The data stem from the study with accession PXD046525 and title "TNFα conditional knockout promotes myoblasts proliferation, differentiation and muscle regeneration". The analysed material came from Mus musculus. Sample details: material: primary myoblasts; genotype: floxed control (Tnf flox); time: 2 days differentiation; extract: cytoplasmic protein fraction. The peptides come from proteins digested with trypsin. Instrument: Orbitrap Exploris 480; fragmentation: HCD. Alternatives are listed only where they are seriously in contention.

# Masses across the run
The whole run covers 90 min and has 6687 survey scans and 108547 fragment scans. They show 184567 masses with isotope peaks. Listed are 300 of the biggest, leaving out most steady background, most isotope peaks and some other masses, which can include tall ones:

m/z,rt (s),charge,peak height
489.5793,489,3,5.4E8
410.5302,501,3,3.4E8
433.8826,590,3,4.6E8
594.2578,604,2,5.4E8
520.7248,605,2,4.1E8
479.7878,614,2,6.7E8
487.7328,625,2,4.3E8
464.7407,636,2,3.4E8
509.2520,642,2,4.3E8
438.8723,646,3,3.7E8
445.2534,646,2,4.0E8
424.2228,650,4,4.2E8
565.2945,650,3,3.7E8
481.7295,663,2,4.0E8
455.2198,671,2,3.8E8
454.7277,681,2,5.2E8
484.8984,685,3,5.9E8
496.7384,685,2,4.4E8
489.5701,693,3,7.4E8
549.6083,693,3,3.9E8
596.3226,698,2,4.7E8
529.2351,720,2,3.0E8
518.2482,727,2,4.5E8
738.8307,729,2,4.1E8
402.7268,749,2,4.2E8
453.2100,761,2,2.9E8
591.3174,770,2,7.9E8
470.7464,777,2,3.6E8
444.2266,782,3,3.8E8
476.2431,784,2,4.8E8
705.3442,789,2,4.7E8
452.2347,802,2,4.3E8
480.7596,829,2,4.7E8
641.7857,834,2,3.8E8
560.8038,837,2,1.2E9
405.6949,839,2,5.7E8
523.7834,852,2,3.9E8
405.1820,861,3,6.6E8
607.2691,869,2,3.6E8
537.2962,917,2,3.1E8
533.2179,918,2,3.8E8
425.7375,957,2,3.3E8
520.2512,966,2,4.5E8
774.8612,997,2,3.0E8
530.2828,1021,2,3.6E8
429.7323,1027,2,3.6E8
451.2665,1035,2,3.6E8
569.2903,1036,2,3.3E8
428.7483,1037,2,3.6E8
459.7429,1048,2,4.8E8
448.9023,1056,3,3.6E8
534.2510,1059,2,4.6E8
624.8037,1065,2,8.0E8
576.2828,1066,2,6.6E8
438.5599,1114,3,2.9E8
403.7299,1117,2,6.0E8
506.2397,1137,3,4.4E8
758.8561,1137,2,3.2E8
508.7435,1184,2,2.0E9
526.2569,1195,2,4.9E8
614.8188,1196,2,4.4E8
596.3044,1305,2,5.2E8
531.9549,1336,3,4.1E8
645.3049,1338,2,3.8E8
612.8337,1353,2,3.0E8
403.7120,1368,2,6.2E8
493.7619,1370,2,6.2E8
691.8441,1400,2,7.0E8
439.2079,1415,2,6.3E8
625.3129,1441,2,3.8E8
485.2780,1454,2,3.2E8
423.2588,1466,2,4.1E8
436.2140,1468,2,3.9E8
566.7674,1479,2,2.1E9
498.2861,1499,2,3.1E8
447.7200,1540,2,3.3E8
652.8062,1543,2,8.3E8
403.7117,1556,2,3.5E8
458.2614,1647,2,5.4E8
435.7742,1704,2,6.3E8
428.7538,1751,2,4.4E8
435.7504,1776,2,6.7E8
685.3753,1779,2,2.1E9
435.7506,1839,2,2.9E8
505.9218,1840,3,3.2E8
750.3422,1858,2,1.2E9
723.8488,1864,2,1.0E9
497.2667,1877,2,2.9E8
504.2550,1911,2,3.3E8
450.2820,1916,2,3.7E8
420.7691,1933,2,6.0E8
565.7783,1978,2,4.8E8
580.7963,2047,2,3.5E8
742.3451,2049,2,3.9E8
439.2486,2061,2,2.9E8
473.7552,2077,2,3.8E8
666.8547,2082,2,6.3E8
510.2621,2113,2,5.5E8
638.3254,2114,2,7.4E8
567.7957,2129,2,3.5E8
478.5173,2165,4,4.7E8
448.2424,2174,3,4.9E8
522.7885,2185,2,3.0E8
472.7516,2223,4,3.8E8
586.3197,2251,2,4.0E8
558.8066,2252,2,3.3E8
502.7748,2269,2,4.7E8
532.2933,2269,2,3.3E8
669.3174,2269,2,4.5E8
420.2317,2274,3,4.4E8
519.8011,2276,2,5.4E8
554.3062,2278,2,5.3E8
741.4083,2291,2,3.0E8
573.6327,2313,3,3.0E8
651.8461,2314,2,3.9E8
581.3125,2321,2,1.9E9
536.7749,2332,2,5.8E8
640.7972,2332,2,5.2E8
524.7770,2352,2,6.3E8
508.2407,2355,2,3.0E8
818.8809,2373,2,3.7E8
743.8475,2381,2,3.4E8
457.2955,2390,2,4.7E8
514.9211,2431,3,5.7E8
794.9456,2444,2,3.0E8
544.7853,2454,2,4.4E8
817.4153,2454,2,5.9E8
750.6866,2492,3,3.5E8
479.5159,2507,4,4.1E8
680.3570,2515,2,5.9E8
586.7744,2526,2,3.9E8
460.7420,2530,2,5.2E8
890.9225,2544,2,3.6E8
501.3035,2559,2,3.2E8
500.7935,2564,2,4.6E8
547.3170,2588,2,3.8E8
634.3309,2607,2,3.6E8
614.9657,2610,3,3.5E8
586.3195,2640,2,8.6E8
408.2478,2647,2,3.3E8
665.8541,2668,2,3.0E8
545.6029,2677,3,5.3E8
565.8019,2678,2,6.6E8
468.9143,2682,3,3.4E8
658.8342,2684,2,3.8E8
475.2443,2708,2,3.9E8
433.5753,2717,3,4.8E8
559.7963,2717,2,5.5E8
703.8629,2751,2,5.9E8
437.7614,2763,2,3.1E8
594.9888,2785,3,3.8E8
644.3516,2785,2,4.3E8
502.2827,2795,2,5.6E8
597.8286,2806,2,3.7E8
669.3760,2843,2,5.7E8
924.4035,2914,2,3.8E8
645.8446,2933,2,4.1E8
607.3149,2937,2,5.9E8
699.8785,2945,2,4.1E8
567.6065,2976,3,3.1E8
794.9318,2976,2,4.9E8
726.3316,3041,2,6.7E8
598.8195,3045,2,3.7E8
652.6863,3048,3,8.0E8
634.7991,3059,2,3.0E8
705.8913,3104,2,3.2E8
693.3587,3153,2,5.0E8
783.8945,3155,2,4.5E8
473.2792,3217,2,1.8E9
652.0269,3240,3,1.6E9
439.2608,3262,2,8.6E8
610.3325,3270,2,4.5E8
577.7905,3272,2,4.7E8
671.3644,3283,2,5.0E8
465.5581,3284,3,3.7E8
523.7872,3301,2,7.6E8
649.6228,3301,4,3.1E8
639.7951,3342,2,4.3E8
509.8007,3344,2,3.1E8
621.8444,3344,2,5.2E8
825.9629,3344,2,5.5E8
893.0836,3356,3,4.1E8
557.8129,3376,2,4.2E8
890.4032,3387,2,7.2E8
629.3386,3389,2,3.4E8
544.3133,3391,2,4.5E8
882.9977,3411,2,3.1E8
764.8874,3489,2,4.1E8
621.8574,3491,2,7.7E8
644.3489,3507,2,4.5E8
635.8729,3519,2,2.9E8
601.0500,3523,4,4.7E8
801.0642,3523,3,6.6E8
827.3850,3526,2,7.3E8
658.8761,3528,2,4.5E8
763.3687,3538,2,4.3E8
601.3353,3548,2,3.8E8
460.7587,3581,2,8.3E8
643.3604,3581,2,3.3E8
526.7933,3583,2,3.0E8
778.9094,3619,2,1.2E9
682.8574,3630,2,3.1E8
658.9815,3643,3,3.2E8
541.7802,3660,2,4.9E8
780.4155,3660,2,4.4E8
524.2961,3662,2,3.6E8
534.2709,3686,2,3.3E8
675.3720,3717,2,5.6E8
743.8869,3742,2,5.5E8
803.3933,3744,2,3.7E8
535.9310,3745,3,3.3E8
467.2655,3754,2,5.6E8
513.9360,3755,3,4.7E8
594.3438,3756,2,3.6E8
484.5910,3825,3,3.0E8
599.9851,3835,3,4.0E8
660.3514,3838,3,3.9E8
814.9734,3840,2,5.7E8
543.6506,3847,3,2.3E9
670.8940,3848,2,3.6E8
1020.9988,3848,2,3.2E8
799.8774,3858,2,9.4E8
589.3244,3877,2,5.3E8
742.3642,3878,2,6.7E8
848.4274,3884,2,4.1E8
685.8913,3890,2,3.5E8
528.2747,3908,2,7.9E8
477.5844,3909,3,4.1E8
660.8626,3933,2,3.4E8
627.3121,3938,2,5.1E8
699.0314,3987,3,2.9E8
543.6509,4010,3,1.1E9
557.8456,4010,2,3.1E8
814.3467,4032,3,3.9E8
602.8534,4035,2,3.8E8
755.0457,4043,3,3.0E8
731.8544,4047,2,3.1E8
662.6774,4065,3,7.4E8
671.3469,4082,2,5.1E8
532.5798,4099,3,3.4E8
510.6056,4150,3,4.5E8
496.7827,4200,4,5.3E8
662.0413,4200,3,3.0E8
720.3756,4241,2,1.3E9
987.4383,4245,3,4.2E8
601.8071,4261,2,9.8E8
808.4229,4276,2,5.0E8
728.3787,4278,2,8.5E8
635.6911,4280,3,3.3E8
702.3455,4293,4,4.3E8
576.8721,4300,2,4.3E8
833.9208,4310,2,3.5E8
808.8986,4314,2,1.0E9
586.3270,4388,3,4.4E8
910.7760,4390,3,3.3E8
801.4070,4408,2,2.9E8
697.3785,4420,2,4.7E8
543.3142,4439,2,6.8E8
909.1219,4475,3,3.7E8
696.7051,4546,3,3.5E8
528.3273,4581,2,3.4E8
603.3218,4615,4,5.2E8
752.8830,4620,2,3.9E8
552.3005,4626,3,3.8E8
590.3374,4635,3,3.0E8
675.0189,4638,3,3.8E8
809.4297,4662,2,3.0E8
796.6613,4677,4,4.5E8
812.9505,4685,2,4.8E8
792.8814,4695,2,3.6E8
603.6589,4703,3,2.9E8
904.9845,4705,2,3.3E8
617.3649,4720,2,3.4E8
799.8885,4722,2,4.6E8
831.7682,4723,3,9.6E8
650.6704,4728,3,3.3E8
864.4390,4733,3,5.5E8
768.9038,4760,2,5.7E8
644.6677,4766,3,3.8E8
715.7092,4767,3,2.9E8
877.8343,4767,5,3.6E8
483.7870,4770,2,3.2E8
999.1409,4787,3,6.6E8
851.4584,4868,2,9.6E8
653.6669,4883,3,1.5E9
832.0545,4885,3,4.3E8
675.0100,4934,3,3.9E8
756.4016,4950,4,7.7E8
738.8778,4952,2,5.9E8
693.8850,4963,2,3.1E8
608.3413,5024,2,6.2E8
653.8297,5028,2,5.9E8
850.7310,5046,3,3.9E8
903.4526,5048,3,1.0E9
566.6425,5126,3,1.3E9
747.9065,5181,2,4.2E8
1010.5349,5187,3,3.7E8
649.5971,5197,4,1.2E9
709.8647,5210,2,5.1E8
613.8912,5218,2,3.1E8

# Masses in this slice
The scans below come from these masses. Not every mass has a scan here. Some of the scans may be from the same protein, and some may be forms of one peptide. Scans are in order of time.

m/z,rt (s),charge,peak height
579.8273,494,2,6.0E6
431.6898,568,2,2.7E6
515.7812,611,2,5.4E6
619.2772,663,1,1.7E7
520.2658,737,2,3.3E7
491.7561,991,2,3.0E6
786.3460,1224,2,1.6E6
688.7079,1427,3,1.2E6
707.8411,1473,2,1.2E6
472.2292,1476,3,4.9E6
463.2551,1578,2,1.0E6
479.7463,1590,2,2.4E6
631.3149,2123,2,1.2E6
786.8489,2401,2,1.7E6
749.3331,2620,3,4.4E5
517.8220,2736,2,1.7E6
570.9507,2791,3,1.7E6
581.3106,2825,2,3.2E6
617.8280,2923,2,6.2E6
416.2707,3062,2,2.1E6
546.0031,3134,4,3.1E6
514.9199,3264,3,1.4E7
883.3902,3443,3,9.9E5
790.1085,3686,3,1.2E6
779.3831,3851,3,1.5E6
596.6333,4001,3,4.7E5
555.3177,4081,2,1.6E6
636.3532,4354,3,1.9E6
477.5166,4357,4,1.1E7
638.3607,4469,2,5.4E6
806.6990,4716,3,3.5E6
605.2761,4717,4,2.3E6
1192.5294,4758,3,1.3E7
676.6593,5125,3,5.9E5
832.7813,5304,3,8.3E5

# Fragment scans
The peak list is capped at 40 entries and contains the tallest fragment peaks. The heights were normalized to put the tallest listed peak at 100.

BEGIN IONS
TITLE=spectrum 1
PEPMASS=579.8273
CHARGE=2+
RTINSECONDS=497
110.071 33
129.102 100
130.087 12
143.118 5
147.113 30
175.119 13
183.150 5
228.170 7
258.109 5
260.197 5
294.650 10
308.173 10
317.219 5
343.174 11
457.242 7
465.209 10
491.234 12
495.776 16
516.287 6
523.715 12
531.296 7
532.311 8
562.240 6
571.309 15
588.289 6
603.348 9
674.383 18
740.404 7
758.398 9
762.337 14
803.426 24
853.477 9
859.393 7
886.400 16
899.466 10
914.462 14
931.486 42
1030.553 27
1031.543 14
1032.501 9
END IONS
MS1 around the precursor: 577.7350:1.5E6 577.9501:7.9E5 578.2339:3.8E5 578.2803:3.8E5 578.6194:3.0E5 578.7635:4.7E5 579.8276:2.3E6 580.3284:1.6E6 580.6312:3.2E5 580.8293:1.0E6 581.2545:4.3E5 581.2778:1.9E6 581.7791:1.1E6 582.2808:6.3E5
Ranking:
- KVQEAASQGLK (0.99)
Protein: Raftlin (Rftn1, Q6A0D4)
What each peak is: y1 147.11, y2 260.20, y3 317.22, y5 532.31, y6 603.35, y7 674.38, y8 803.43, y9 931.49, y10 1030.55, b2 228.17, b9 899.47, y1-18 129.10, y1-17 130.09, y9-17 914.46, y9-18^2 457.24, precursor-17^2 571.31

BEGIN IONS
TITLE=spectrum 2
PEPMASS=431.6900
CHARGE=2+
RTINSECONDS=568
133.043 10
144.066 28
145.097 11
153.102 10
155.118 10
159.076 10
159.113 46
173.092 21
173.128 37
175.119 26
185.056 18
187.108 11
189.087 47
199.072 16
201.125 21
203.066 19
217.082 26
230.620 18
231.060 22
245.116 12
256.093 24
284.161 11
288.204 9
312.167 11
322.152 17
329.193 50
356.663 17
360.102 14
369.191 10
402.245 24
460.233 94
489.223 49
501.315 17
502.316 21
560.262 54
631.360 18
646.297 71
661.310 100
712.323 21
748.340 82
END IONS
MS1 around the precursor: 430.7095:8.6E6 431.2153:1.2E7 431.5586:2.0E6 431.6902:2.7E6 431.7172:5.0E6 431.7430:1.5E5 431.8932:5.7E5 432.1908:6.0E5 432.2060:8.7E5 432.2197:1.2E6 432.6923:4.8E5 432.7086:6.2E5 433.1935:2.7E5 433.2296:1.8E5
Ranking:
- DTGEPMGR (0.40)
- anything else (0.60)
Protein: Heat shock protein HSP 90-alpha (Hsp90aa1, P07901), if the peptide is right
What each peak is: y1 175.12, y4 460.23, y4^2 230.62, y6 646.30, b2 217.08, b2-18 199.07, b3-18 256.09, a2 189.09

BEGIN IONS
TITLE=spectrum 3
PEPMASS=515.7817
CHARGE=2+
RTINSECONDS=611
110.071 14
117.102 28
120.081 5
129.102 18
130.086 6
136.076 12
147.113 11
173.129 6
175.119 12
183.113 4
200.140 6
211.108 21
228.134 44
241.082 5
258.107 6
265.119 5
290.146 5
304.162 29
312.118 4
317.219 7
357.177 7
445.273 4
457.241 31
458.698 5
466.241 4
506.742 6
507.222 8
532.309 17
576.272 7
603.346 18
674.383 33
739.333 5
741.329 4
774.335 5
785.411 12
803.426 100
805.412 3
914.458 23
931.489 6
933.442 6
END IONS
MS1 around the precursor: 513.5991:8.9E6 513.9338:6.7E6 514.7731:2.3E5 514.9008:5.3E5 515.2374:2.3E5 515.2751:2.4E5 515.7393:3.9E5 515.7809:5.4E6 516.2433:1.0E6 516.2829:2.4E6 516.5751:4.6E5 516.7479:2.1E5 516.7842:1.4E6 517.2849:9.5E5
Against scan 1, this peptide measures about 128.09 Da lighter. Shared peaks include scan 1's y1, y3, y5, y6, y7, y8 and y9.
Ranking:
- VQEAASQGLK (0.99)
Protein: Raftlin (Rftn1, Q6A0D4)
What each peak is: y1 147.11, y3 317.22, y4 445.27, y5 532.31, y6 603.35, y7 674.38, y8 803.43, y9 931.49, y9^2 466.24, b2 228.13, b3 357.18, y1-18 129.10, y1-17 130.09, y8-18 785.41, y9-17 914.46, y9-18^2 457.24, b2-17 211.11, a2 200.14, internal QE 258.11

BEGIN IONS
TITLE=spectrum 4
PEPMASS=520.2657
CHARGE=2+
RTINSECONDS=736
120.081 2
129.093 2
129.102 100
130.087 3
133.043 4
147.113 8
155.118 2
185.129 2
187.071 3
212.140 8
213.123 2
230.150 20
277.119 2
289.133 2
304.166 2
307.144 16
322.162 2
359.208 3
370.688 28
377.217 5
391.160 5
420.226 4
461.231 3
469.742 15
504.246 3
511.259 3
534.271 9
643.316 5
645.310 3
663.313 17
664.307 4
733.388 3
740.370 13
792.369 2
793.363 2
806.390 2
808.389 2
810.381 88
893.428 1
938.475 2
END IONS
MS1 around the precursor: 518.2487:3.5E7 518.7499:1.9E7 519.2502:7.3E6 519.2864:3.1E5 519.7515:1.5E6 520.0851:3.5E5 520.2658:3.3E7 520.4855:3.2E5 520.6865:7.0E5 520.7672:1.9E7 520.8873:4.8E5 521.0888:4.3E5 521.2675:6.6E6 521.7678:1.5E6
Ranking:
- TKFENLC[Carbamidomethyl]K (0.99)
Protein: Heat shock protein HSP 90-alpha (Hsp90aa1, P07901)
What each peak is: y1 147.11, y2 307.14, y3 420.23, y4 534.27, y5 663.31, y6 810.38, y7 938.48, y7^2 469.74, b2 230.15, b3 377.22, b6 733.39, y1-18 129.10, y1-17 130.09, y2-18 289.13, y6-18 792.37, y7-17^2 461.23, b2-18 212.14, b2-17 213.12, b3-18 359.21, precursor-18^2 511.26, internal FE 277.12, internal FEN 391.16, internal FENL 504.25, Imm-F 120.08, Imm-C(cam) 133.04

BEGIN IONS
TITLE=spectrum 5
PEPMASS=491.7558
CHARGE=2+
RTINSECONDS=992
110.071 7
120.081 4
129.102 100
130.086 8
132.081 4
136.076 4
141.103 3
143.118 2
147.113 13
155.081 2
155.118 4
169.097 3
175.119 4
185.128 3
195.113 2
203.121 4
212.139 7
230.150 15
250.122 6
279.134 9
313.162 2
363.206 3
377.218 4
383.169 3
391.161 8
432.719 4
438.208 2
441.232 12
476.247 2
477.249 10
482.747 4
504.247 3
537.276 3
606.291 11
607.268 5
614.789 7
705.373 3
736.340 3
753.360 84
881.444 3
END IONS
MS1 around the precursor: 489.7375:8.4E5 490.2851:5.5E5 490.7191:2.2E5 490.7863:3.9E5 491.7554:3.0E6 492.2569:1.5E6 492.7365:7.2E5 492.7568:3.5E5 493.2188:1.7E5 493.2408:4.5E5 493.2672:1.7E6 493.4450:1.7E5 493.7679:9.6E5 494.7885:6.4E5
Compared with scan 4, the neutral mass is about 57.02 Da lighter. The peaks in common include that scan's b2, b3 and y1. Moved by the same mass: that scan's y2 to 250.12, y3 to 363.21, y4 to 477.25, y5 to 606.29, y6 to 753.36.
Ranking:
- TKFENLCK (0.99)
Protein: Heat shock protein HSP 90-alpha (Hsp90aa1, P07901)
What each peak is: y1 147.11, y2 250.12, y3 363.21, y4 477.25, y5 606.29, y6 753.36, y7^2 441.23, b2 230.15, b3 377.22, y1-18 129.10, y1-17 130.09, y6-17 736.34, y7-17^2 432.72, b2-18 212.14, precursor-18^2 482.75, internal FEN 391.16, internal FENL 504.25, Imm-F 120.08

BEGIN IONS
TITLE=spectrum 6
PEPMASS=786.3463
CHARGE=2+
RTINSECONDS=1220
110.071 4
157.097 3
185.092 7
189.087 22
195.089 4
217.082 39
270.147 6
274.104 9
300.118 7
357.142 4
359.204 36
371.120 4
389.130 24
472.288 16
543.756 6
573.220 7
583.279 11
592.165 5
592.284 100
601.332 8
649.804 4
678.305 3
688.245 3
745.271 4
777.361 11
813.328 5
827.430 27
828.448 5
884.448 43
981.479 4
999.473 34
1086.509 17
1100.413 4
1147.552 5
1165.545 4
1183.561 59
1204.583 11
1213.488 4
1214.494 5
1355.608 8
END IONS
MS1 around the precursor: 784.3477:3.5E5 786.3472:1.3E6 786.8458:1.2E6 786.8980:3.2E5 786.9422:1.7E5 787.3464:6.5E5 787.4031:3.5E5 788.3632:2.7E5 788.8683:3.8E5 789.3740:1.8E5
Ranking:
- SEGDPSN[Deamidated]GPEELPSR (0.99)
Protein: Raftlin (Rftn1, Q6A0D4)
What each peak is: y3 359.20, y4 472.29, y5 601.33, y7 827.43, y8 884.45, y9 999.47, y10 1086.51, y10^2 543.76, y11 1183.56, y11^2 592.28, y12^2 649.80, y13 1355.61, y13^2 678.31, b2 217.08, b3 274.10, b4 389.13, b6 573.22, b7 688.25, b8 745.27, b11 1100.41, b12 1213.49, y11-18 1165.55, y11-18^2 583.28, b4-18 371.12, a2 189.09, internal PS-28 157.10, internal PS 185.09, internal DPS 300.12, internal GDPS 357.14, b12+i 1214.49

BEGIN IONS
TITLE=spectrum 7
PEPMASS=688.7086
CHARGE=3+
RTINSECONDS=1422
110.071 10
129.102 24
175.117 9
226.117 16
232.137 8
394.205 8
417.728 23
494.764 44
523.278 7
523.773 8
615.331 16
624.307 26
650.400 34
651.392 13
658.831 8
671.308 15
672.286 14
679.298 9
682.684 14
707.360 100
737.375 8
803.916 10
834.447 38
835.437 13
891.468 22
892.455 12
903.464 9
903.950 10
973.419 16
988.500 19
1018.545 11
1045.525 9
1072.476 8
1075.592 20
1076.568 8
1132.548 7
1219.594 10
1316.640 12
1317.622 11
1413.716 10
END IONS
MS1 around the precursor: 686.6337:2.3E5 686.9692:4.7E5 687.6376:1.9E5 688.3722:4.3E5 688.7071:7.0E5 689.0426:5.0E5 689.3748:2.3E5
Ranking:
- KKPAPQPPSSGPGPLSQAYR as its M+1 isotope (0.99)
Protein: MICAL-like protein 1 (Micall1, Q8BGT6)
What each peak is: y1 175.12, y5 624.31, y7 834.45, y7^2 417.73, y8 891.47, y9^2 494.76, y10 1045.53, y10^2 523.28, y12 1219.59, y13 1316.64, y13^2 658.83, y14 1413.72, y14^2 707.36, y18^2 903.95, b2^2 129.10, b6 650.40, b11 1075.59, b13^2 615.33, precursor-17^3 682.68, internal PQ 226.12, internal PAPQ 394.21

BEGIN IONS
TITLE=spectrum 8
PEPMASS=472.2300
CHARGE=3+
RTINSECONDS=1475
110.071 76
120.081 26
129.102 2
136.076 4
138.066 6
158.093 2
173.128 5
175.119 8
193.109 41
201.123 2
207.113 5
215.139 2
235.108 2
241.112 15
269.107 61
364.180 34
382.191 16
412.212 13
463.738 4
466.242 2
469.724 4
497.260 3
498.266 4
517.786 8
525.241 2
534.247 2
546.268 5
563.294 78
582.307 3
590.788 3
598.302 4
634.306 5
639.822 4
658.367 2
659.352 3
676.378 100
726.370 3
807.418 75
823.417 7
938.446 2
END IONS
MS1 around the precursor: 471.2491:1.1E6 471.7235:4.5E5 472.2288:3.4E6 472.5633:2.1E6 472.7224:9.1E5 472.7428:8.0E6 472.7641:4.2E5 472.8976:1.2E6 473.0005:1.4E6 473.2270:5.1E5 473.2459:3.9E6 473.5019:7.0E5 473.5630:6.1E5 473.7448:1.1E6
Ranking:
- FSLEDPQTHANR (0.99)
Protein: Heat shock protein HSP 90-alpha (Hsp90aa1, P07901)
What each peak is: y1 175.12, y4 497.26, y5 598.30, y6 726.37, y7 823.42, y7^2 412.21, y8 938.45, y8^2 469.72, y9^2 534.25, y10^2 590.79, y11^2 634.31, b2 235.11, y1-17 158.09, y9-18^2 525.24, a2 207.11, Imm-H 110.07, Imm-F 120.08

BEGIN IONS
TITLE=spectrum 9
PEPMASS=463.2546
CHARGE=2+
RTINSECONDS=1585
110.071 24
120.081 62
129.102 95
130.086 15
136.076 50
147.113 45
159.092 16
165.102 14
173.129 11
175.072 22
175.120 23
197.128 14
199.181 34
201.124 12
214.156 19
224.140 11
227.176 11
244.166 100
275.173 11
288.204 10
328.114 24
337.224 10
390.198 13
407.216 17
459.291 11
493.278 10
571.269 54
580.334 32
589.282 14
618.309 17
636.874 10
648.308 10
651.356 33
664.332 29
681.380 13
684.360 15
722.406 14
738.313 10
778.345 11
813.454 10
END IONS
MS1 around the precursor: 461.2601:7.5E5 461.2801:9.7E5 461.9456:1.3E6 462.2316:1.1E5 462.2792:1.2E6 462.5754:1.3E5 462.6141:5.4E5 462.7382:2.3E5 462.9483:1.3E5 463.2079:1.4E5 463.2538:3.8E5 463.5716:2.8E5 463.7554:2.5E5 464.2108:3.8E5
Ranking:
- QLLPDDPK (0.99)
Protein: Zinc finger FYVE domain-containing protein 16 (Zfyve16, Q80U44)
What each peak is: y1 147.11, y2 244.17, y5 571.27, y6 684.36, y1-18 129.10, y1-17 130.09, b2-18 224.14, b3-18 337.22, b6-18 664.33, a2 214.16, internal PDD 328.11

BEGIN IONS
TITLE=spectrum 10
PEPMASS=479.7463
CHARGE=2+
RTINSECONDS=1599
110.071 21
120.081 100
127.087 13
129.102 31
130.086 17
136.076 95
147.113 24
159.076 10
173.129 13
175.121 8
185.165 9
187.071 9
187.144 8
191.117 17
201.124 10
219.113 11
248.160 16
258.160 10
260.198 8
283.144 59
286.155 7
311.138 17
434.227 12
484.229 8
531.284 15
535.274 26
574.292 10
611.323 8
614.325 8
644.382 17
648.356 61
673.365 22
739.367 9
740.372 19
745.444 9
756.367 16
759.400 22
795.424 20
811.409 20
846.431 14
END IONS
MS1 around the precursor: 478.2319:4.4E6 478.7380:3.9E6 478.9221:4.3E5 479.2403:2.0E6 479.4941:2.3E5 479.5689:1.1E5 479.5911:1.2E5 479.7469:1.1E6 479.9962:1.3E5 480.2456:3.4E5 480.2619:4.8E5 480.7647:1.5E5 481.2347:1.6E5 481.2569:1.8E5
Ranking:
- YFITGETK (0.99)
Protein: Heat shock protein HSP 90-alpha (Hsp90aa1, P07901)
What each peak is: y1 147.11, y2 248.16, y4 434.23, y5 535.27, y6 648.36, y7 795.42, b2 311.14, y1-18 129.10, y1-17 130.09, a2 283.14, internal TG 159.08, internal GE 187.07, Imm-F 120.08, Imm-Y 136.08

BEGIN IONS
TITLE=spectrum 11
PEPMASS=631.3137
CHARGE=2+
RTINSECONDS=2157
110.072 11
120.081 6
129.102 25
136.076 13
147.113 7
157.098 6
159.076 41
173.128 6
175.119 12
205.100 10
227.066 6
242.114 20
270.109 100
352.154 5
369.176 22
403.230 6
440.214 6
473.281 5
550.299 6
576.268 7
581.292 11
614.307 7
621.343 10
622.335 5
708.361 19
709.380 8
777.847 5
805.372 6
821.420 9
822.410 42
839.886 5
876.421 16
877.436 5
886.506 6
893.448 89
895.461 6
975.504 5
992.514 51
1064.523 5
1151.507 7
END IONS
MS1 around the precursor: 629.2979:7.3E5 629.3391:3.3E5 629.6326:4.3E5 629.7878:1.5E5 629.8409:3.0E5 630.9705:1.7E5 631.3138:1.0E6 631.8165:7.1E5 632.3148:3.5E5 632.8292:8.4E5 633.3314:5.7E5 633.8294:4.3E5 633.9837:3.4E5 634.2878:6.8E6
Ranking:
- [Delta:H(2)C(2)]-DQVANSAFVER (0.85)
- anything else (0.15)
Protein: Heat shock protein HSP 90-alpha (Hsp90aa1, P07901)
What each peak is: y1 175.12, y3 403.23, y4 550.30, y6 708.36, y7 822.41, y8 893.45, y9 992.51, b2 270.11, b3 369.18, b4 440.21, y8-17 876.42, b3-17 352.15, a2 242.11, internal SA 159.08, Imm-F 120.08

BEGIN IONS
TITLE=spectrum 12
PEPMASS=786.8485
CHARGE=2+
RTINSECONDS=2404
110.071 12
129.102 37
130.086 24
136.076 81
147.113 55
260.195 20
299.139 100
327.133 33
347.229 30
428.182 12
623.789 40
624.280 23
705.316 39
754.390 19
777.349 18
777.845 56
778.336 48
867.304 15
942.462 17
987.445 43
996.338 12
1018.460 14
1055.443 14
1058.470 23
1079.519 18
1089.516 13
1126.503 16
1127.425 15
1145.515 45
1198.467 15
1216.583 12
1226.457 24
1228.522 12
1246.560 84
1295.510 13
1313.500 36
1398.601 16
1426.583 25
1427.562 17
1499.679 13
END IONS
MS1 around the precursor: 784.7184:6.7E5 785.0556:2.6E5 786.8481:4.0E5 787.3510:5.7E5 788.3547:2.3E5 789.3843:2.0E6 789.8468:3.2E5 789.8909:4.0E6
Ranking:
- YYTSASGDEMVSLK and a sodium ion in place of a proton (+21.982 Da), position not fixed by the fragments (0.90)
Protein: Heat shock protein HSP 90-alpha (Hsp90aa1, P07901)
What each peak is: y1 147.11, y2 260.20, y3 347.23, y9 987.45, y10 1058.47, y11 1145.52, y12 1246.56, y12^2 623.79, y13^2 705.32, b2 327.13, b3 428.18, b8 867.30, b11 1226.46, b12 1313.50, b13 1426.58, y1-18 129.10, y1-17 130.09, a2 299.14, a11 1198.47, precursor-18^2 777.85, precursor-17^2 778.34, Imm-Y 136.08

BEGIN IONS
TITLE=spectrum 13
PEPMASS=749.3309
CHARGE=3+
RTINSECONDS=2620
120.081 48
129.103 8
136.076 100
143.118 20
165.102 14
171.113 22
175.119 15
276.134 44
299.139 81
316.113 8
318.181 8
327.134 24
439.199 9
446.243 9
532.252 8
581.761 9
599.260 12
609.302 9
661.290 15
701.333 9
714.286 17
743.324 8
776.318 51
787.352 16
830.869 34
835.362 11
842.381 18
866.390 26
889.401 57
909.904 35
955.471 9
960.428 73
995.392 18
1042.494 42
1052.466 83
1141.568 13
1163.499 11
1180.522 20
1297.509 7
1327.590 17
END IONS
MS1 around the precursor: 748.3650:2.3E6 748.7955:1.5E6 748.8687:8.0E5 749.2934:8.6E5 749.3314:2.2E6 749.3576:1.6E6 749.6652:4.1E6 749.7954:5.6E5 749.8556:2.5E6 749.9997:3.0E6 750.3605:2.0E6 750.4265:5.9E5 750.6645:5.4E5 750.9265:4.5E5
Ranking:
- YYTSASGDEMVSLKDYC[Carbamidomethyl]TR (0.99)
Protein: Heat shock protein HSP 90-alpha (Hsp90aa1, P07901)
What each peak is: y1 175.12, y4 599.26, y5 714.29, y6 842.38, y7 955.47, y8 1042.49, y9 1141.57, y11^2 701.33, y13^2 787.35, y14^2 830.87, y15^2 866.39, y16^2 909.90, y17^2 960.43, b2 327.13, a2 299.14, precursor-18^3 743.32, Imm-Y 136.08
Probable co-eluting peptide: AVFQYIDENQDR, 2+, precursor 749.36. Ions: b2 171.11, b3 318.18, b4 446.24, b5 609.30, y5 661.29, y6 776.32, y7 889.40, y8 1052.47, y9 1180.52, y10 1327.59

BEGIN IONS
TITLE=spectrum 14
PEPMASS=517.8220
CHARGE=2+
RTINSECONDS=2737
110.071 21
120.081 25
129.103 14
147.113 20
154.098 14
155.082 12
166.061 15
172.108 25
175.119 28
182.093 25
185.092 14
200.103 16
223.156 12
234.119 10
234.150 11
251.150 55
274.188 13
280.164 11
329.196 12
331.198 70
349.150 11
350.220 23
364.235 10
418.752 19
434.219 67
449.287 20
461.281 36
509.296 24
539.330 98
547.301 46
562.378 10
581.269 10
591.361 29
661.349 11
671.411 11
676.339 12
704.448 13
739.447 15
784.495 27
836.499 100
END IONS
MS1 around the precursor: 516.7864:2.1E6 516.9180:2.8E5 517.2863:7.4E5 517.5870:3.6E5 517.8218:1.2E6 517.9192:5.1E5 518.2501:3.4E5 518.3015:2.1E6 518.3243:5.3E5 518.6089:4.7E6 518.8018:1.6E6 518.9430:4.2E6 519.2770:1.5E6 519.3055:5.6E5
Ranking:
- LHINLIPSK (0.99)
Protein: Heat shock protein HSP 90-alpha (Hsp90aa1, P07901)
What each peak is: y1 147.11, y3 331.20, y6 671.41, y7 784.50, y8^2 461.28, b2 251.15, b3 364.24, b5 591.36, b6 704.45, y1-18 129.10, a2 223.16, Imm-H 110.07

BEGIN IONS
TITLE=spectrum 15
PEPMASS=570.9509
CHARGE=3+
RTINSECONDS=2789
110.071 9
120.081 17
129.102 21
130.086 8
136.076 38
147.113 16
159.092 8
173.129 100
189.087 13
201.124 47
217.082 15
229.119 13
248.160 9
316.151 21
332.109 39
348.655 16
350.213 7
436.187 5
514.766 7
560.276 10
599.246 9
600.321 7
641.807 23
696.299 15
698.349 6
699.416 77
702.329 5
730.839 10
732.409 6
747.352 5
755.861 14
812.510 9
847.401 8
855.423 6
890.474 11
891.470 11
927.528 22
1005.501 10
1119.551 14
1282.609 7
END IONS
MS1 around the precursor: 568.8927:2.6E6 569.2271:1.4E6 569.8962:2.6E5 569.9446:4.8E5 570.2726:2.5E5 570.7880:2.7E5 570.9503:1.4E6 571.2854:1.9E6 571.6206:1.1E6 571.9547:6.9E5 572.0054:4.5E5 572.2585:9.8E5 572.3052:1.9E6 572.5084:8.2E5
Ranking:
- SLDLYNDSAHYALTK (0.99)
Protein: Cytoplasmic FMR1-interacting protein 1 (Cyfip1, Q7TMB8)
What each peak is: y1 147.11, y2 248.16, y6 732.41, y8 890.47, y9 1005.50, y10 1119.55, y10^2 560.28, y11 1282.61, y11^2 641.81, y12^2 698.35, y13^2 755.86, b2 201.12, b3 316.15, y1-18 129.10, y1-17 130.09, y13-17^2 747.35, a2 173.13, internal LD 229.12, Imm-H 110.07, Imm-Y 136.08, y8+i 891.47

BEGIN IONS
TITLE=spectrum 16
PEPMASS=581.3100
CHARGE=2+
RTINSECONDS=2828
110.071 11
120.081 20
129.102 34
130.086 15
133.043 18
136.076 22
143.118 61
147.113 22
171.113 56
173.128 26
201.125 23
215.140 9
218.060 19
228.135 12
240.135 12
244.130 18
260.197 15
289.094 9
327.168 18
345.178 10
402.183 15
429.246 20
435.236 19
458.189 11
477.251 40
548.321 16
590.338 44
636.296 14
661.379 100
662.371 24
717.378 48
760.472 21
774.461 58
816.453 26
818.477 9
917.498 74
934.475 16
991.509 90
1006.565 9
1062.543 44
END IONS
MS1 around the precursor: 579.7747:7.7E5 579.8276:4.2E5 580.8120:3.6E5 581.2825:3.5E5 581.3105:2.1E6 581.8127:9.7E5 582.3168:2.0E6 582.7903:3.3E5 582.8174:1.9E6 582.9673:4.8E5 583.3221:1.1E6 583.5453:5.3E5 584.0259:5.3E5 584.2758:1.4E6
Ranking:
- VAGC[Carbamidomethyl]LALGC[Carbamidomethyl]IK (0.99)
Protein: Rho family-interacting cell polarization regulator 1 (Ripor1, Q68FE6)
What each peak is: y1 147.11, y2 260.20, y4 477.25, y5 590.34, y6 661.38, y7 774.46, y8 934.48, y9 991.51, y10 1062.54, b2 171.11, b3 228.14, y1-18 129.10, y1-17 130.09, a2 143.12, internal GC[Carbamidomethyl] 218.06, internal AGC[Carbamidomethyl]L 402.18, Imm-C(cam) 133.04

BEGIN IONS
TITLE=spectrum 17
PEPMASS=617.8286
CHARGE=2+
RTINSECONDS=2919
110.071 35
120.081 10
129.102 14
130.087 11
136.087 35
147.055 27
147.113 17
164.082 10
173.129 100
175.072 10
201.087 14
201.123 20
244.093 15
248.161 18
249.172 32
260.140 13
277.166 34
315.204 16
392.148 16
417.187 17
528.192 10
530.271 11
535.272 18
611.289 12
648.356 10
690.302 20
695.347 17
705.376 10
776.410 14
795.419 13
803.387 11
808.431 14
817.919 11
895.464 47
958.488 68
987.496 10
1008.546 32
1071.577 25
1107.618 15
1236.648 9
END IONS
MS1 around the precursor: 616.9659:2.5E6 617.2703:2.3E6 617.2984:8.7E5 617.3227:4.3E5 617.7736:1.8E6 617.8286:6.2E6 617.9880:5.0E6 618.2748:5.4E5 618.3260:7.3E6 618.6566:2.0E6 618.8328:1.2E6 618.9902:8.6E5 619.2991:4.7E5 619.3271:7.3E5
Relative to scan 10, this peptide measures about 276.16 Da heavier. Recurring here: that scan's y1, y2, y5, y6 and y7.
Ranking:
- [Delta:H(2)C(2)]-HIYFITGETK (0.80)
- anything else (0.20)
Protein: Heat shock protein HSP 90-alpha (Hsp90aa1, P07901), if the peptide is right
What each peak is: y1 147.11, y2 248.16, y5 535.27, y6 648.36, y7 795.42, y8 958.49, y9 1071.58, b1 164.08, b2 277.17, b8 987.50, y1-18 129.10, y1-17 130.09, a1 136.09, a2 249.17, Imm-H 110.07, Imm-F 120.08

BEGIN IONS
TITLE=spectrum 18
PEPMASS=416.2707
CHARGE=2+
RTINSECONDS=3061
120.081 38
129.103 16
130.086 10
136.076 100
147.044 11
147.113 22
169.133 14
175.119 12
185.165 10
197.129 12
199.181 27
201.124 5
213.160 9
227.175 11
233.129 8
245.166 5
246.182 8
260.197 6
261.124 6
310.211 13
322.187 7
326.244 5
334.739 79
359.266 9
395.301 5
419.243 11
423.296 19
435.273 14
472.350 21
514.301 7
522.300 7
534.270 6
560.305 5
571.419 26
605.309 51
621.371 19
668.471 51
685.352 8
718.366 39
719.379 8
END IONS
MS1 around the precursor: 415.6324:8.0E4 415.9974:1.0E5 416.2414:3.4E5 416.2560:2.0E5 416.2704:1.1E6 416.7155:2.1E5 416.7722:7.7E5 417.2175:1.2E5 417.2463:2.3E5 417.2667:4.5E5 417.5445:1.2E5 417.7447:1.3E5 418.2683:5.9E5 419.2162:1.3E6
Ranking:
- YPVLLVK (0.99)
Protein: Large ribosomal subunit protein mL55 (Mrpl55, Q9CZ83)
What each peak is: y1 147.11, y2 246.18, y3 359.27, y4 472.35, y5 571.42, y6 668.47, y6^2 334.74, b2 261.12, y1-18 129.10, y1-17 130.09, a2 233.13, internal PV-28 169.13, internal VL-28 185.17, internal PV 197.13, internal LL-28 199.18, internal VL 213.16, internal LL 227.18, internal PVL 310.21, internal VLL 326.24, internal PVLL 423.30, Imm-Y 136.08

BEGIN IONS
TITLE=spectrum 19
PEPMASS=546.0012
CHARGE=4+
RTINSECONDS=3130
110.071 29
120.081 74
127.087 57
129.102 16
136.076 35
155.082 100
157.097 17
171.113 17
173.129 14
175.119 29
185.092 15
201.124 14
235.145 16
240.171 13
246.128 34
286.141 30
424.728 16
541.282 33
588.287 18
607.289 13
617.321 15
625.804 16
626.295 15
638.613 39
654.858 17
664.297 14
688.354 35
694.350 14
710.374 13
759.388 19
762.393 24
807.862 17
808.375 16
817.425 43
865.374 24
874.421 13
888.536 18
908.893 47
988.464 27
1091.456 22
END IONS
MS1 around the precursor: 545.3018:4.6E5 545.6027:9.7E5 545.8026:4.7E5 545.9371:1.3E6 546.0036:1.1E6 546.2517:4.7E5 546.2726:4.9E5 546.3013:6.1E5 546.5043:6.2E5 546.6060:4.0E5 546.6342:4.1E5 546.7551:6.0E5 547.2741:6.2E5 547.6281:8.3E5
Ranking:
- GPLPSN[Deamidated]GVMHVDEC[Carbamidomethyl]VEFHR (0.98)
Protein: Cytoplasmic FMR1-interacting protein 1 (Cyfip1, Q7TMB8)
What each peak is: y1 175.12, y4 588.29, y8 1091.46, y10^2 664.30, y13^2 807.86, y14^2 865.37, y15^2 908.89, y16^3 638.61, b2 155.08, a2 127.09, a3 240.17, internal GV-28 129.10, internal GV 157.10, internal PS 185.09, Imm-H 110.07, Imm-F 120.08

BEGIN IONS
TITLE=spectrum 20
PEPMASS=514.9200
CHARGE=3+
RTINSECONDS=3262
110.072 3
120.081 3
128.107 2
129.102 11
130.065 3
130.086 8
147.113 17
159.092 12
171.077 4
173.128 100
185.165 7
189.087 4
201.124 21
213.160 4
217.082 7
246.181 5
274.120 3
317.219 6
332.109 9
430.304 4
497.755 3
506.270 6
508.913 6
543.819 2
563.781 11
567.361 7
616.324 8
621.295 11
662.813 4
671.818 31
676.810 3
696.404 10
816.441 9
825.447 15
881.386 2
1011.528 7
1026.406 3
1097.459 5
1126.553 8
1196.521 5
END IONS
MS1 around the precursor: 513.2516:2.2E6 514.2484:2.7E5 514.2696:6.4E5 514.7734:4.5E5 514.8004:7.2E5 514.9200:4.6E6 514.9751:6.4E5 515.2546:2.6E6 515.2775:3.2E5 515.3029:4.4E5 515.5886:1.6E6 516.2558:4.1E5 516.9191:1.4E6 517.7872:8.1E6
Ranking:
- SLTN[Deamidated]DWEEHLAVK (0.99)
Protein: Heat shock protein HSP 90-alpha (Hsp90aa1, P07901)
What each peak is: y1 147.11, y2 246.18, y3 317.22, y4 430.30, y5 567.36, y6 696.40, y7 825.45, y8 1011.53, y8^2 506.27, y9 1126.55, y9^2 563.78, y10^2 621.30, y11^2 671.82, b2 201.12, y1-18 129.10, y1-17 130.09, y8-17^2 497.76, y11-18^2 662.81, a2 173.13, precursor-18^3 508.91, internal TN[Deamidated]-28 189.09, internal TN[Deamidated] 217.08, internal TN[Deamidated]D 332.11, Imm-H 110.07, Imm-W 159.09

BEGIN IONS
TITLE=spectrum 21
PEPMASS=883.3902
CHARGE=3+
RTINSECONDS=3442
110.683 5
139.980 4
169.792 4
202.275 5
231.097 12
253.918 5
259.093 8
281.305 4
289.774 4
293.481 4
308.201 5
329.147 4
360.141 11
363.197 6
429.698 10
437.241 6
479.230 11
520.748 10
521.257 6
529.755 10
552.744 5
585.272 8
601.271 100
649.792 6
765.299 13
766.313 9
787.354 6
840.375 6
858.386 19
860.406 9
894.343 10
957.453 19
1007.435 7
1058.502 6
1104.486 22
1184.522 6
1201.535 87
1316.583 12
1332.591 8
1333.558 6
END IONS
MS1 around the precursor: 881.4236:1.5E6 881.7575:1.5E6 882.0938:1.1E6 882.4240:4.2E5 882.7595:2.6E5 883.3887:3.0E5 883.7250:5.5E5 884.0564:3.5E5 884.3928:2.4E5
Ranking:
- PTVDDTSAAVTEEMPPLEGDDDTSR (0.90)
Protein: Heat shock protein HSP 90-alpha (Hsp90aa1, P07901)
What each peak is: y3 363.20, y7 765.30, y8 894.34, y9 1007.44, y10 1104.49, y10^2 552.74, y11 1201.54, y11^2 601.27, y12 1332.59, b8 787.35, b9 858.39, b10 957.45, b11 1058.50, b13 1316.58, y11-17 1184.52, b9-18 840.38, internal TE 231.10, internal EE 259.09, internal TEE 360.14, internal PPLE 437.24

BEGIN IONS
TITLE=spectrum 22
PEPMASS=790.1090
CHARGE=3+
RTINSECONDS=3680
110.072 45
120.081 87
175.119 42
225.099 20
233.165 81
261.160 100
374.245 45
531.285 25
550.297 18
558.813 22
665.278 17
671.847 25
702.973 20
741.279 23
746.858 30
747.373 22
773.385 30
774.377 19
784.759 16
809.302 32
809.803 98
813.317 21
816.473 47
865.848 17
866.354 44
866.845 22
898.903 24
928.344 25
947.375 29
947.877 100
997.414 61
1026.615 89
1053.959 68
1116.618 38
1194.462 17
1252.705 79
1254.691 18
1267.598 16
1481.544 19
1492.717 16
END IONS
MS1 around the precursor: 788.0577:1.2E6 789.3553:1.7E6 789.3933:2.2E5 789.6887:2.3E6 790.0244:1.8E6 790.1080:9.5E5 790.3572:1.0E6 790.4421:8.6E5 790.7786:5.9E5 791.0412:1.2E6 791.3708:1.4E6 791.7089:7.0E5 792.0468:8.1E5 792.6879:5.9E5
Ranking:
- HSTPKPLVQQPEPLPVQVAFR (0.90)
Protein: Rho family-interacting cell polarization regulator 1 (Ripor1, Q68FE6)
What each peak is: y1 175.12, y7 816.47, y9 1026.62, y11 1252.71, b2 225.10, b10 1116.62, b10^2 558.81, b10-17^2 550.30, Imm-H 110.07, Imm-F 120.08

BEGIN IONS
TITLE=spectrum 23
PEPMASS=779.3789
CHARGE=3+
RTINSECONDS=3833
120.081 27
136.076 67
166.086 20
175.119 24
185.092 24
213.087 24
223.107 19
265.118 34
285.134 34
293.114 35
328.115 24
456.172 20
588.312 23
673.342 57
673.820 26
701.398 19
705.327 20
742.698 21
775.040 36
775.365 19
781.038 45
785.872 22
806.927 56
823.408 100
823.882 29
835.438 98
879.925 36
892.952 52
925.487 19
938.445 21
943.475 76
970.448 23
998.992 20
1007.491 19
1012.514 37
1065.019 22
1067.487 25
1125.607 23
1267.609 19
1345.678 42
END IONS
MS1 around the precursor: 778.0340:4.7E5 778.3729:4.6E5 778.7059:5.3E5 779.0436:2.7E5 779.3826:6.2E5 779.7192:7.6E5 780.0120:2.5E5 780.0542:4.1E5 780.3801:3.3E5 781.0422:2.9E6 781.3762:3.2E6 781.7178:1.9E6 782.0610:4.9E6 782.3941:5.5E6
Ranking:
- YETALLSSGFSLEDPQTHANR (0.90)
Protein: Heat shock protein HSP 90-alpha (Hsp90aa1, P07901)
What each peak is: y1 175.12, y8 938.45, y9 1067.49, y11 1267.61, y16^2 879.93, b2 293.11, a2 265.12, Imm-F 120.08, Imm-Y 136.08

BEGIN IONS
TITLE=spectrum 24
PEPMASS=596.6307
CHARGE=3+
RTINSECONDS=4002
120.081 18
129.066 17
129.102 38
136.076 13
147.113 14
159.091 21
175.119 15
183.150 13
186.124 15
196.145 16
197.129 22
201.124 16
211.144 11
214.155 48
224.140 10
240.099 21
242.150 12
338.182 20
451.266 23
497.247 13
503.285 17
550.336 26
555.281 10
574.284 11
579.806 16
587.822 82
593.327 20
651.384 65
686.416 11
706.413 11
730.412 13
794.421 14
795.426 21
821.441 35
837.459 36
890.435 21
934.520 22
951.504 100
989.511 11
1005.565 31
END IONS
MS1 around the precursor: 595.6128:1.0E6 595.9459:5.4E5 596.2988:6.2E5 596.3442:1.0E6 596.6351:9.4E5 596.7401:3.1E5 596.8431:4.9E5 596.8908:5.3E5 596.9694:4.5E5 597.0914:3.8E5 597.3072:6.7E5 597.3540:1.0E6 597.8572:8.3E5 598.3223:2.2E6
Ranking:
- ISPDAWQVC[Carbamidomethyl]AEALAQK as its M+1 isotope (0.80)
- ISPDAWQ[Deamidated]VC[Carbamidomethyl]AEALAQK (0.05)
- anything else (0.15)
The 1 Da shift has two readings: isotope or deamidation.
Protein: Exportin-T (Xpot, Q9CRT8)
What each peak is, taking the likeliest candidate: y1 147.11, y7 730.41, y8 890.44, y9 989.51, y13^3 497.25, b2 201.12, y1-18 129.10, Imm-W 159.09

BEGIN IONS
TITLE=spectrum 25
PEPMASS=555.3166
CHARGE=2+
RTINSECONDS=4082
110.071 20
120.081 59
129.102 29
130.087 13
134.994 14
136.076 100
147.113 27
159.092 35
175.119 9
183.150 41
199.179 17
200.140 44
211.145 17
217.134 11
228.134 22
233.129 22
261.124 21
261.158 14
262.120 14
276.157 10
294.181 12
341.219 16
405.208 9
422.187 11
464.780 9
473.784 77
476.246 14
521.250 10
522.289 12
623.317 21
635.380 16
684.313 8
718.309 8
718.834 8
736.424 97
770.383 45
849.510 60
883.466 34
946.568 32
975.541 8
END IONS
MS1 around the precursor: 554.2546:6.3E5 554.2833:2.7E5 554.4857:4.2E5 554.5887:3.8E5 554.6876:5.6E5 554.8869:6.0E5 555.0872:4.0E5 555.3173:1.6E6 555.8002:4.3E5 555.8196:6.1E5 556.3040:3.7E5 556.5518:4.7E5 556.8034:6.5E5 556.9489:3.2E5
Ranking:
- YPITLFVEK (0.99)
Protein: Heat shock protein HSP 90-alpha (Hsp90aa1, P07901)
What each peak is: y1 147.11, y2 276.16, y4 522.29, y5 635.38, y6 736.42, y7 849.51, y8 946.57, y8^2 473.78, b2 261.12, y1-18 129.10, y1-17 130.09, y8-18^2 464.78, a2 233.13, internal PI-28 183.15, internal PI 211.15, internal LF 261.16, Imm-F 120.08, Imm-Y 136.08

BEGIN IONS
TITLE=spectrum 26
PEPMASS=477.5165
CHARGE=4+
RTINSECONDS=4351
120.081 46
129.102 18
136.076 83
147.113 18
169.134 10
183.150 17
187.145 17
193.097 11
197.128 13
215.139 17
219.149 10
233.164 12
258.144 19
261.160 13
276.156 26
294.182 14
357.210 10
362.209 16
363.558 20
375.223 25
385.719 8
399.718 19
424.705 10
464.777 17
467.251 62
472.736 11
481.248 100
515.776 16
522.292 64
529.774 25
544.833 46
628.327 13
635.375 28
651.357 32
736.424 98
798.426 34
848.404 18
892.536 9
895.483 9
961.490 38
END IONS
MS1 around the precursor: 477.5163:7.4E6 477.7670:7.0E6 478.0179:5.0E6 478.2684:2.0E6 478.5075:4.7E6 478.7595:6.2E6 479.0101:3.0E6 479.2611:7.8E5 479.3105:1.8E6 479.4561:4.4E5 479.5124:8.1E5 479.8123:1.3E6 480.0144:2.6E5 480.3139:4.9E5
Relative to scan 25, this peptide measures about 797.42 Da heavier. Recurring here: that scan's y1, y2, y4, y5 and y6.
Ranking:
- KHSQFIGYPITLFVEK (0.99)
Protein: Heat shock protein HSP 90-alpha (Hsp90aa1, P07901)
What each peak is: y1 147.11, y2 276.16, y3 375.22, y4 522.29, y5 635.38, y6 736.42, b4 481.25, b5 628.33, b7 798.43, b7^2 399.72, b8 961.49, b9^2 529.77, y1-18 129.10, y2-18 258.14, y3-18 357.21, y8-18^2 464.78, b8-17^2 472.74, internal IT-28 187.15, internal IT-18 197.13, internal IT 215.14, internal FI-28 233.16, internal FI 261.16, internal TLF 362.21, Imm-F 120.08, Imm-Y 136.08

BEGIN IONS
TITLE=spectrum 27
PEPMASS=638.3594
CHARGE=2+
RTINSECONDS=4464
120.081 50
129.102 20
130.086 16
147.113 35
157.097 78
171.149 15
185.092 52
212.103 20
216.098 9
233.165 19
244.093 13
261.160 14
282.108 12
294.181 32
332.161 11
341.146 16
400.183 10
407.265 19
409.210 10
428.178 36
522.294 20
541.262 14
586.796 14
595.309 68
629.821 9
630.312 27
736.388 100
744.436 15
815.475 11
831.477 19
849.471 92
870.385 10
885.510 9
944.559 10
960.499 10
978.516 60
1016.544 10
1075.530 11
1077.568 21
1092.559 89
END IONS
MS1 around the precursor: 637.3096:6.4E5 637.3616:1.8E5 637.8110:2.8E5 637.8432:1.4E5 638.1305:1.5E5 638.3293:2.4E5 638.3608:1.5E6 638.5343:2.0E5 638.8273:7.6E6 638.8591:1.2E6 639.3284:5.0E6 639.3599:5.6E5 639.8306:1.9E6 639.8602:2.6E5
Ranking:
- SPFLC[Carbamidomethyl]GILIQK (0.90)
Protein: Zinc finger FYVE domain-containing protein 16 (Zfyve16, Q80U44)
What each peak is: y1 147.11, y7 831.48, y8 944.56, b2 185.09, b3 332.16, y1-18 129.10, y1-17 130.09, a2 157.10, Imm-F 120.08
Probable co-eluting peptide: SPNELVDDLFK, 2+, precursor 638.83. Ions: y2 294.18, y3 407.27, b4 428.18, y4 522.29, b5 541.26, y6 736.39, y7 849.47, b8 870.39, y8 978.52, y9 1092.56

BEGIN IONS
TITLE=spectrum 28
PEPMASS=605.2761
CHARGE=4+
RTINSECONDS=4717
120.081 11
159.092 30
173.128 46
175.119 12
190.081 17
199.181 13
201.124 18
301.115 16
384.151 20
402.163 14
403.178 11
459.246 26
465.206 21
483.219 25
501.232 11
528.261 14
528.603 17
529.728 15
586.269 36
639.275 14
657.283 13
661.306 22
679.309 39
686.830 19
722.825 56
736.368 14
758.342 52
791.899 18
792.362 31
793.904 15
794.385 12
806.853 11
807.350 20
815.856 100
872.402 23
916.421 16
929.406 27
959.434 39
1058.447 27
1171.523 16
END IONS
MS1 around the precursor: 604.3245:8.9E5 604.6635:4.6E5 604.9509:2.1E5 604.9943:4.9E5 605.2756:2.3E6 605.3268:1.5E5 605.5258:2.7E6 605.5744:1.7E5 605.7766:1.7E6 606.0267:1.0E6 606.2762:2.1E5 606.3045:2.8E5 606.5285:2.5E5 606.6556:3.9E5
Ranking:
- N[Deamidated]GQTVSSLDASWLEHMSDHFR (0.98)
Protein: Raftlin (Rftn1, Q6A0D4)
What each peak is: y1 175.12, y3 459.25, y5 661.31, y7 929.41, y7^2 465.21, y8 1058.45, y8^2 529.73, y9 1171.52, y9^2 586.27, y10^2 679.31, y11^2 722.83, y12^2 758.34, y13^2 815.86, y14^2 872.40, y16^2 959.43, b3 301.12, b4 402.16, b5 501.23, y13-18^2 806.85, y13-17^2 807.35, b4-18 384.15, b5-18 483.22, b7-18 657.28, internal TV-28 173.13, internal TV 201.12, Imm-F 120.08, Imm-W 159.09

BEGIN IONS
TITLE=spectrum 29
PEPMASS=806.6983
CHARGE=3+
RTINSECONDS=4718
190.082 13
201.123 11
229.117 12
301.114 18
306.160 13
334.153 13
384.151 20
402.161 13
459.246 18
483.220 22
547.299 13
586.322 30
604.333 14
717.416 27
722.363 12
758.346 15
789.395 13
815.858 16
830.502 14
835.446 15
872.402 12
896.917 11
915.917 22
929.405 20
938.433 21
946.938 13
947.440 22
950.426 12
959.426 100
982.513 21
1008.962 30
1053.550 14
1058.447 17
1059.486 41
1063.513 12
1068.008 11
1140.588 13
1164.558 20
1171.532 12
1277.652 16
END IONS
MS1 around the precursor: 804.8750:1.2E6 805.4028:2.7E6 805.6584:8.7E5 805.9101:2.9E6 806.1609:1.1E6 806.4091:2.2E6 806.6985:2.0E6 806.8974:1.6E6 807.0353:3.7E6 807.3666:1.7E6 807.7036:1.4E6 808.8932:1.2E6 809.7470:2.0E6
Same neutral mass as scan 28, in a different charge state and at about the same time. The peaks in common include scan 28's y3, y7, y8, y9, y12^2, y13^2, y14^2 and y16^2.
Ranking:
- N[Deamidated]GQTVSSLDASWLEHMSDHFR (0.98)
Protein: Raftlin (Rftn1, Q6A0D4)
What each peak is: y3 459.25, y7 929.41, y8 1058.45, y9 1171.53, y12^2 758.35, y13^2 815.86, y14^2 872.40, y15^2 915.92, y16^2 959.43, y17^2 1008.96, y18^2 1059.49, b3 301.11, b4 402.16, y16-18^2 950.43, b4-18 384.15, b5-18 483.22, internal TV 201.12, internal LD 229.12

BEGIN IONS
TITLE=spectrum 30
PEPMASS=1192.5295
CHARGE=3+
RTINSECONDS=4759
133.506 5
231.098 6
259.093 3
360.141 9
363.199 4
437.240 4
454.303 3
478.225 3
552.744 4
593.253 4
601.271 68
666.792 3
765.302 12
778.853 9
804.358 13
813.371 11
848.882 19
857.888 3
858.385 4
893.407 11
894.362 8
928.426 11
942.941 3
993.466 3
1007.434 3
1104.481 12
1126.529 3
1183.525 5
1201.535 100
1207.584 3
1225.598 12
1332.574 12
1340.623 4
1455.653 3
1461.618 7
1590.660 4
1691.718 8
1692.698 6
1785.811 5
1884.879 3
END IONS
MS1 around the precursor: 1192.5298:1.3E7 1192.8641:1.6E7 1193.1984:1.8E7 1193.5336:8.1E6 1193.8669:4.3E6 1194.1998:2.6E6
Relative to scan 21, the neutral mass is about 927.42 Da heavier. Shared peaks include that scan's y3, y7, y9, y10, y10^2, y11, y11^2 and y12. Moved by the same mass: scan 21's b9 to 1785.81 (b18 here), b10 to 1884.88 (b19 here).
Ranking:
- LGLGIDEDDPTVDDTSAAVTEEMPPLEGDDDTSR (0.99)
Protein: Heat shock protein HSP 90-alpha (Hsp90aa1, P07901)
What each peak is: y3 363.20, y4 478.23, y5 593.25, y7 765.30, y9 1007.43, y10 1104.48, y10^2 552.74, y11 1201.54, y11^2 601.27, y12 1332.57, y12^2 666.79, y13 1461.62, y14 1590.66, y15 1691.72, b5 454.30, b9 928.43, b11 1126.53, b12 1225.60, b13 1340.62, b14 1455.65, b18 1785.81, b19 1884.88, y11-18 1183.53, b12-18 1207.58, internal TE 231.10, internal EE 259.09, internal TEE 360.14, internal PPLE 437.24

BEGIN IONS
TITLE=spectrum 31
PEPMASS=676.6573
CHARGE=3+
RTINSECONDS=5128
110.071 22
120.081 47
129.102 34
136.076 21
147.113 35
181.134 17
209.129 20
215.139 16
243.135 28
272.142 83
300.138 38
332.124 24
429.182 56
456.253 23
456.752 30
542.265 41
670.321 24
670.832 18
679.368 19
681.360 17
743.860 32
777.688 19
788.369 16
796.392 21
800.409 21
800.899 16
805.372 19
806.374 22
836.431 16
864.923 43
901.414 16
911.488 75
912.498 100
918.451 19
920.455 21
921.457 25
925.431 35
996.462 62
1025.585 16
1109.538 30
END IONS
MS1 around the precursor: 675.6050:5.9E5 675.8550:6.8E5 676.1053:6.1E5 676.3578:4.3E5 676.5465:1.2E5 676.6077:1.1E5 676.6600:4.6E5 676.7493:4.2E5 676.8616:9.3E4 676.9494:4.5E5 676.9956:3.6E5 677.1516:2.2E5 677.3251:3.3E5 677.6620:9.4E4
Ranking:
- [Delta:H(2)C(2)]-C[Carbamidomethyl]LELFTELAEDKENYK (0.90)
Protein: Heat shock protein HSP 90-alpha (Hsp90aa1, P07901)
What each peak is: y1 147.11, y5 681.36, y6 796.39, y7 925.43, y8 996.46, y9 1109.54, y11^2 670.32, y12^2 743.86, y13^2 800.41, y14^2 864.92, y15^2 921.46, b2 300.14, b3 429.18, b4 542.27, y1-18 129.10, b7-18 901.41, a2 272.14, internal LE-28 215.14, internal LE 243.14, Imm-F 120.08, Imm-Y 136.08

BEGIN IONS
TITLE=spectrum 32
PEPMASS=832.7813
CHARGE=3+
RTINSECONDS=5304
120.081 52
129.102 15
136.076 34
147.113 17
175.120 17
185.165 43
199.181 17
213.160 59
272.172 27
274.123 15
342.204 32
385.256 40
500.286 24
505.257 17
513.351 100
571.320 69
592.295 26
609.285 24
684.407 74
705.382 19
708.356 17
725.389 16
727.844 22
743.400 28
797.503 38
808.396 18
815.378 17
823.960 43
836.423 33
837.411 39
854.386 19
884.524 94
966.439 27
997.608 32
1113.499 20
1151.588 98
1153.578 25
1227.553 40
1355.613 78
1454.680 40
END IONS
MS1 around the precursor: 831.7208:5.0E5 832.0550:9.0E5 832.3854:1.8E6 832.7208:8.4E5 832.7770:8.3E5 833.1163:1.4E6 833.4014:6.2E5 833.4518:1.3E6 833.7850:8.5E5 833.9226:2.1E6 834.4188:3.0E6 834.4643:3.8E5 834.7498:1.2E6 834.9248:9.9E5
Ranking:
- LLDLSSNPSIDESQLSLIADLPR (0.99)
Protein: Tubulin-specific chaperone E (Tbce, Q8CIV8)
What each peak is: y1 175.12, y2 272.17, y3 385.26, y4 500.29, y5 571.32, y6 684.41, y8 884.52, y9 997.61, b3 342.20, b7 743.40, b7-18 725.39, a2 199.18

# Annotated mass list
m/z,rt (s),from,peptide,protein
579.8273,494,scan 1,KVQEAASQGLK,Rftn1
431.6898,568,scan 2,DTGEPMGR (only a guess),"Hsp90aa1, if the peptide is right"
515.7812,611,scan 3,VQEAASQGLK,Rftn1
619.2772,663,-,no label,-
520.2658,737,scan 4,TKFENLC[Carbamidomethyl]K,Hsp90aa1
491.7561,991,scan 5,TKFENLCK,Hsp90aa1
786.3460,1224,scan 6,SEGDPSN[Deamidated]GPEELPSR,Rftn1
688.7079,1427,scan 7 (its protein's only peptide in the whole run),KKPAPQPPSSGPGPLSQAYR as its M+1 isotope,Micall1 (rests on one peptide)
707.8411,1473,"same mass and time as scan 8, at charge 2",FSLEDPQTHANR,Hsp90aa1
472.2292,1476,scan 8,FSLEDPQTHANR,Hsp90aa1
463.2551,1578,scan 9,QLLPDDPK,Zfyve16
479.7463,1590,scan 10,YFITGETK,Hsp90aa1
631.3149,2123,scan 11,[Delta:H(2)C(2)]-DQVANSAFVER,Hsp90aa1
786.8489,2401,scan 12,"YYTSASGDEMVSLK, carrying a sodium ion in place of a proton (+21.982 Da) at an undetermined site",Hsp90aa1
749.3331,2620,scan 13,YYTSASGDEMVSLKDYC[Carbamidomethyl]TR,Hsp90aa1
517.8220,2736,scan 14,LHINLIPSK,Hsp90aa1
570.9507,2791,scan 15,SLDLYNDSAHYALTK,Cyfip1
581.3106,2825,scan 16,VAGC[Carbamidomethyl]LALGC[Carbamidomethyl]IK,Ripor1
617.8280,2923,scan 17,[Delta:H(2)C(2)]-HIYFITGETK (uncertain),"Hsp90aa1, if the peptide is right"
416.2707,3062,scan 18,YPVLLVK,Mrpl55
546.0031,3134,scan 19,GPLPSN[Deamidated]GVMHVDEC[Carbamidomethyl]VEFHR,Cyfip1
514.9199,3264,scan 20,SLTN[Deamidated]DWEEHLAVK,Hsp90aa1
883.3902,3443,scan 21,PTVDDTSAAVTEEMPPLEGDDDTSR,Hsp90aa1
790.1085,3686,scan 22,HSTPKPLVQQPEPLPVQVAFR,Ripor1
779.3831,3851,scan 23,YETALLSSGFSLEDPQTHANR,Hsp90aa1
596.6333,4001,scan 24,ISPDAWQVC[Carbamidomethyl]AEALAQK as its M+1 isotope (uncertain),Xpot
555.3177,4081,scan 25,YPITLFVEK,Hsp90aa1
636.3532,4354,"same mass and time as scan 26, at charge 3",KHSQFIGYPITLFVEK,Hsp90aa1
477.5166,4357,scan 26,KHSQFIGYPITLFVEK,Hsp90aa1
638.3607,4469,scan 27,SPFLC[Carbamidomethyl]GILIQK,Zfyve16
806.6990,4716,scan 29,N[Deamidated]GQTVSSLDASWLEHMSDHFR,Rftn1
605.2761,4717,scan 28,N[Deamidated]GQTVSSLDASWLEHMSDHFR,Rftn1
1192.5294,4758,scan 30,LGLGIDEDDPTVDDTSAAVTEEMPPLEGDDDTSR,Hsp90aa1
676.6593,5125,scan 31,[Delta:H(2)C(2)]-C[Carbamidomethyl]LELFTELAEDKENYK,Hsp90aa1
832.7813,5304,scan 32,LLDLSSNPSIDESQLSLIADLPR,Tbce

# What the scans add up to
- Scans 1, 3, 6, 28 and 29: 4 peptides of Raftlin (Rftn1, Q6A0D4). These scans cover residues 147-157, 263-277 and 309-329 of its 554 residues.
- Scans 4, 5, 8, 10, 11, 12, 13, 14, 20, 21, 23, 25, 26, 30 and 31: 14 peptides of Heat shock protein HSP 90-alpha (Hsp90aa1, P07901). These scans cover residues 76-84, 209-224, 316-328, 421-436, 466-484, 493-511, 567-574, 668-688 and 695-728 of its 733 residues. Scans 2 and 17 may belong here too.
- Scans 9 and 27: 2 peptides of Zinc finger FYVE domain-containing protein 16 (Zfyve16, Q80U44). These scans cover residues 145-152 and 1158-1168 of its 1528 residues.
- Scans 15 and 19: 2 peptides of Cytoplasmic FMR1-interacting protein 1 (Cyfip1, Q7TMB8). These scans cover residues 667-681 and 1111-1129 of its 1253 residues.
- Scans 16 and 22: 2 peptides of Rho family-interacting cell polarization regulator 1 (Ripor1, Q68FE6). These scans cover residues 396-416 and 1151-1161 of its 1223 residues.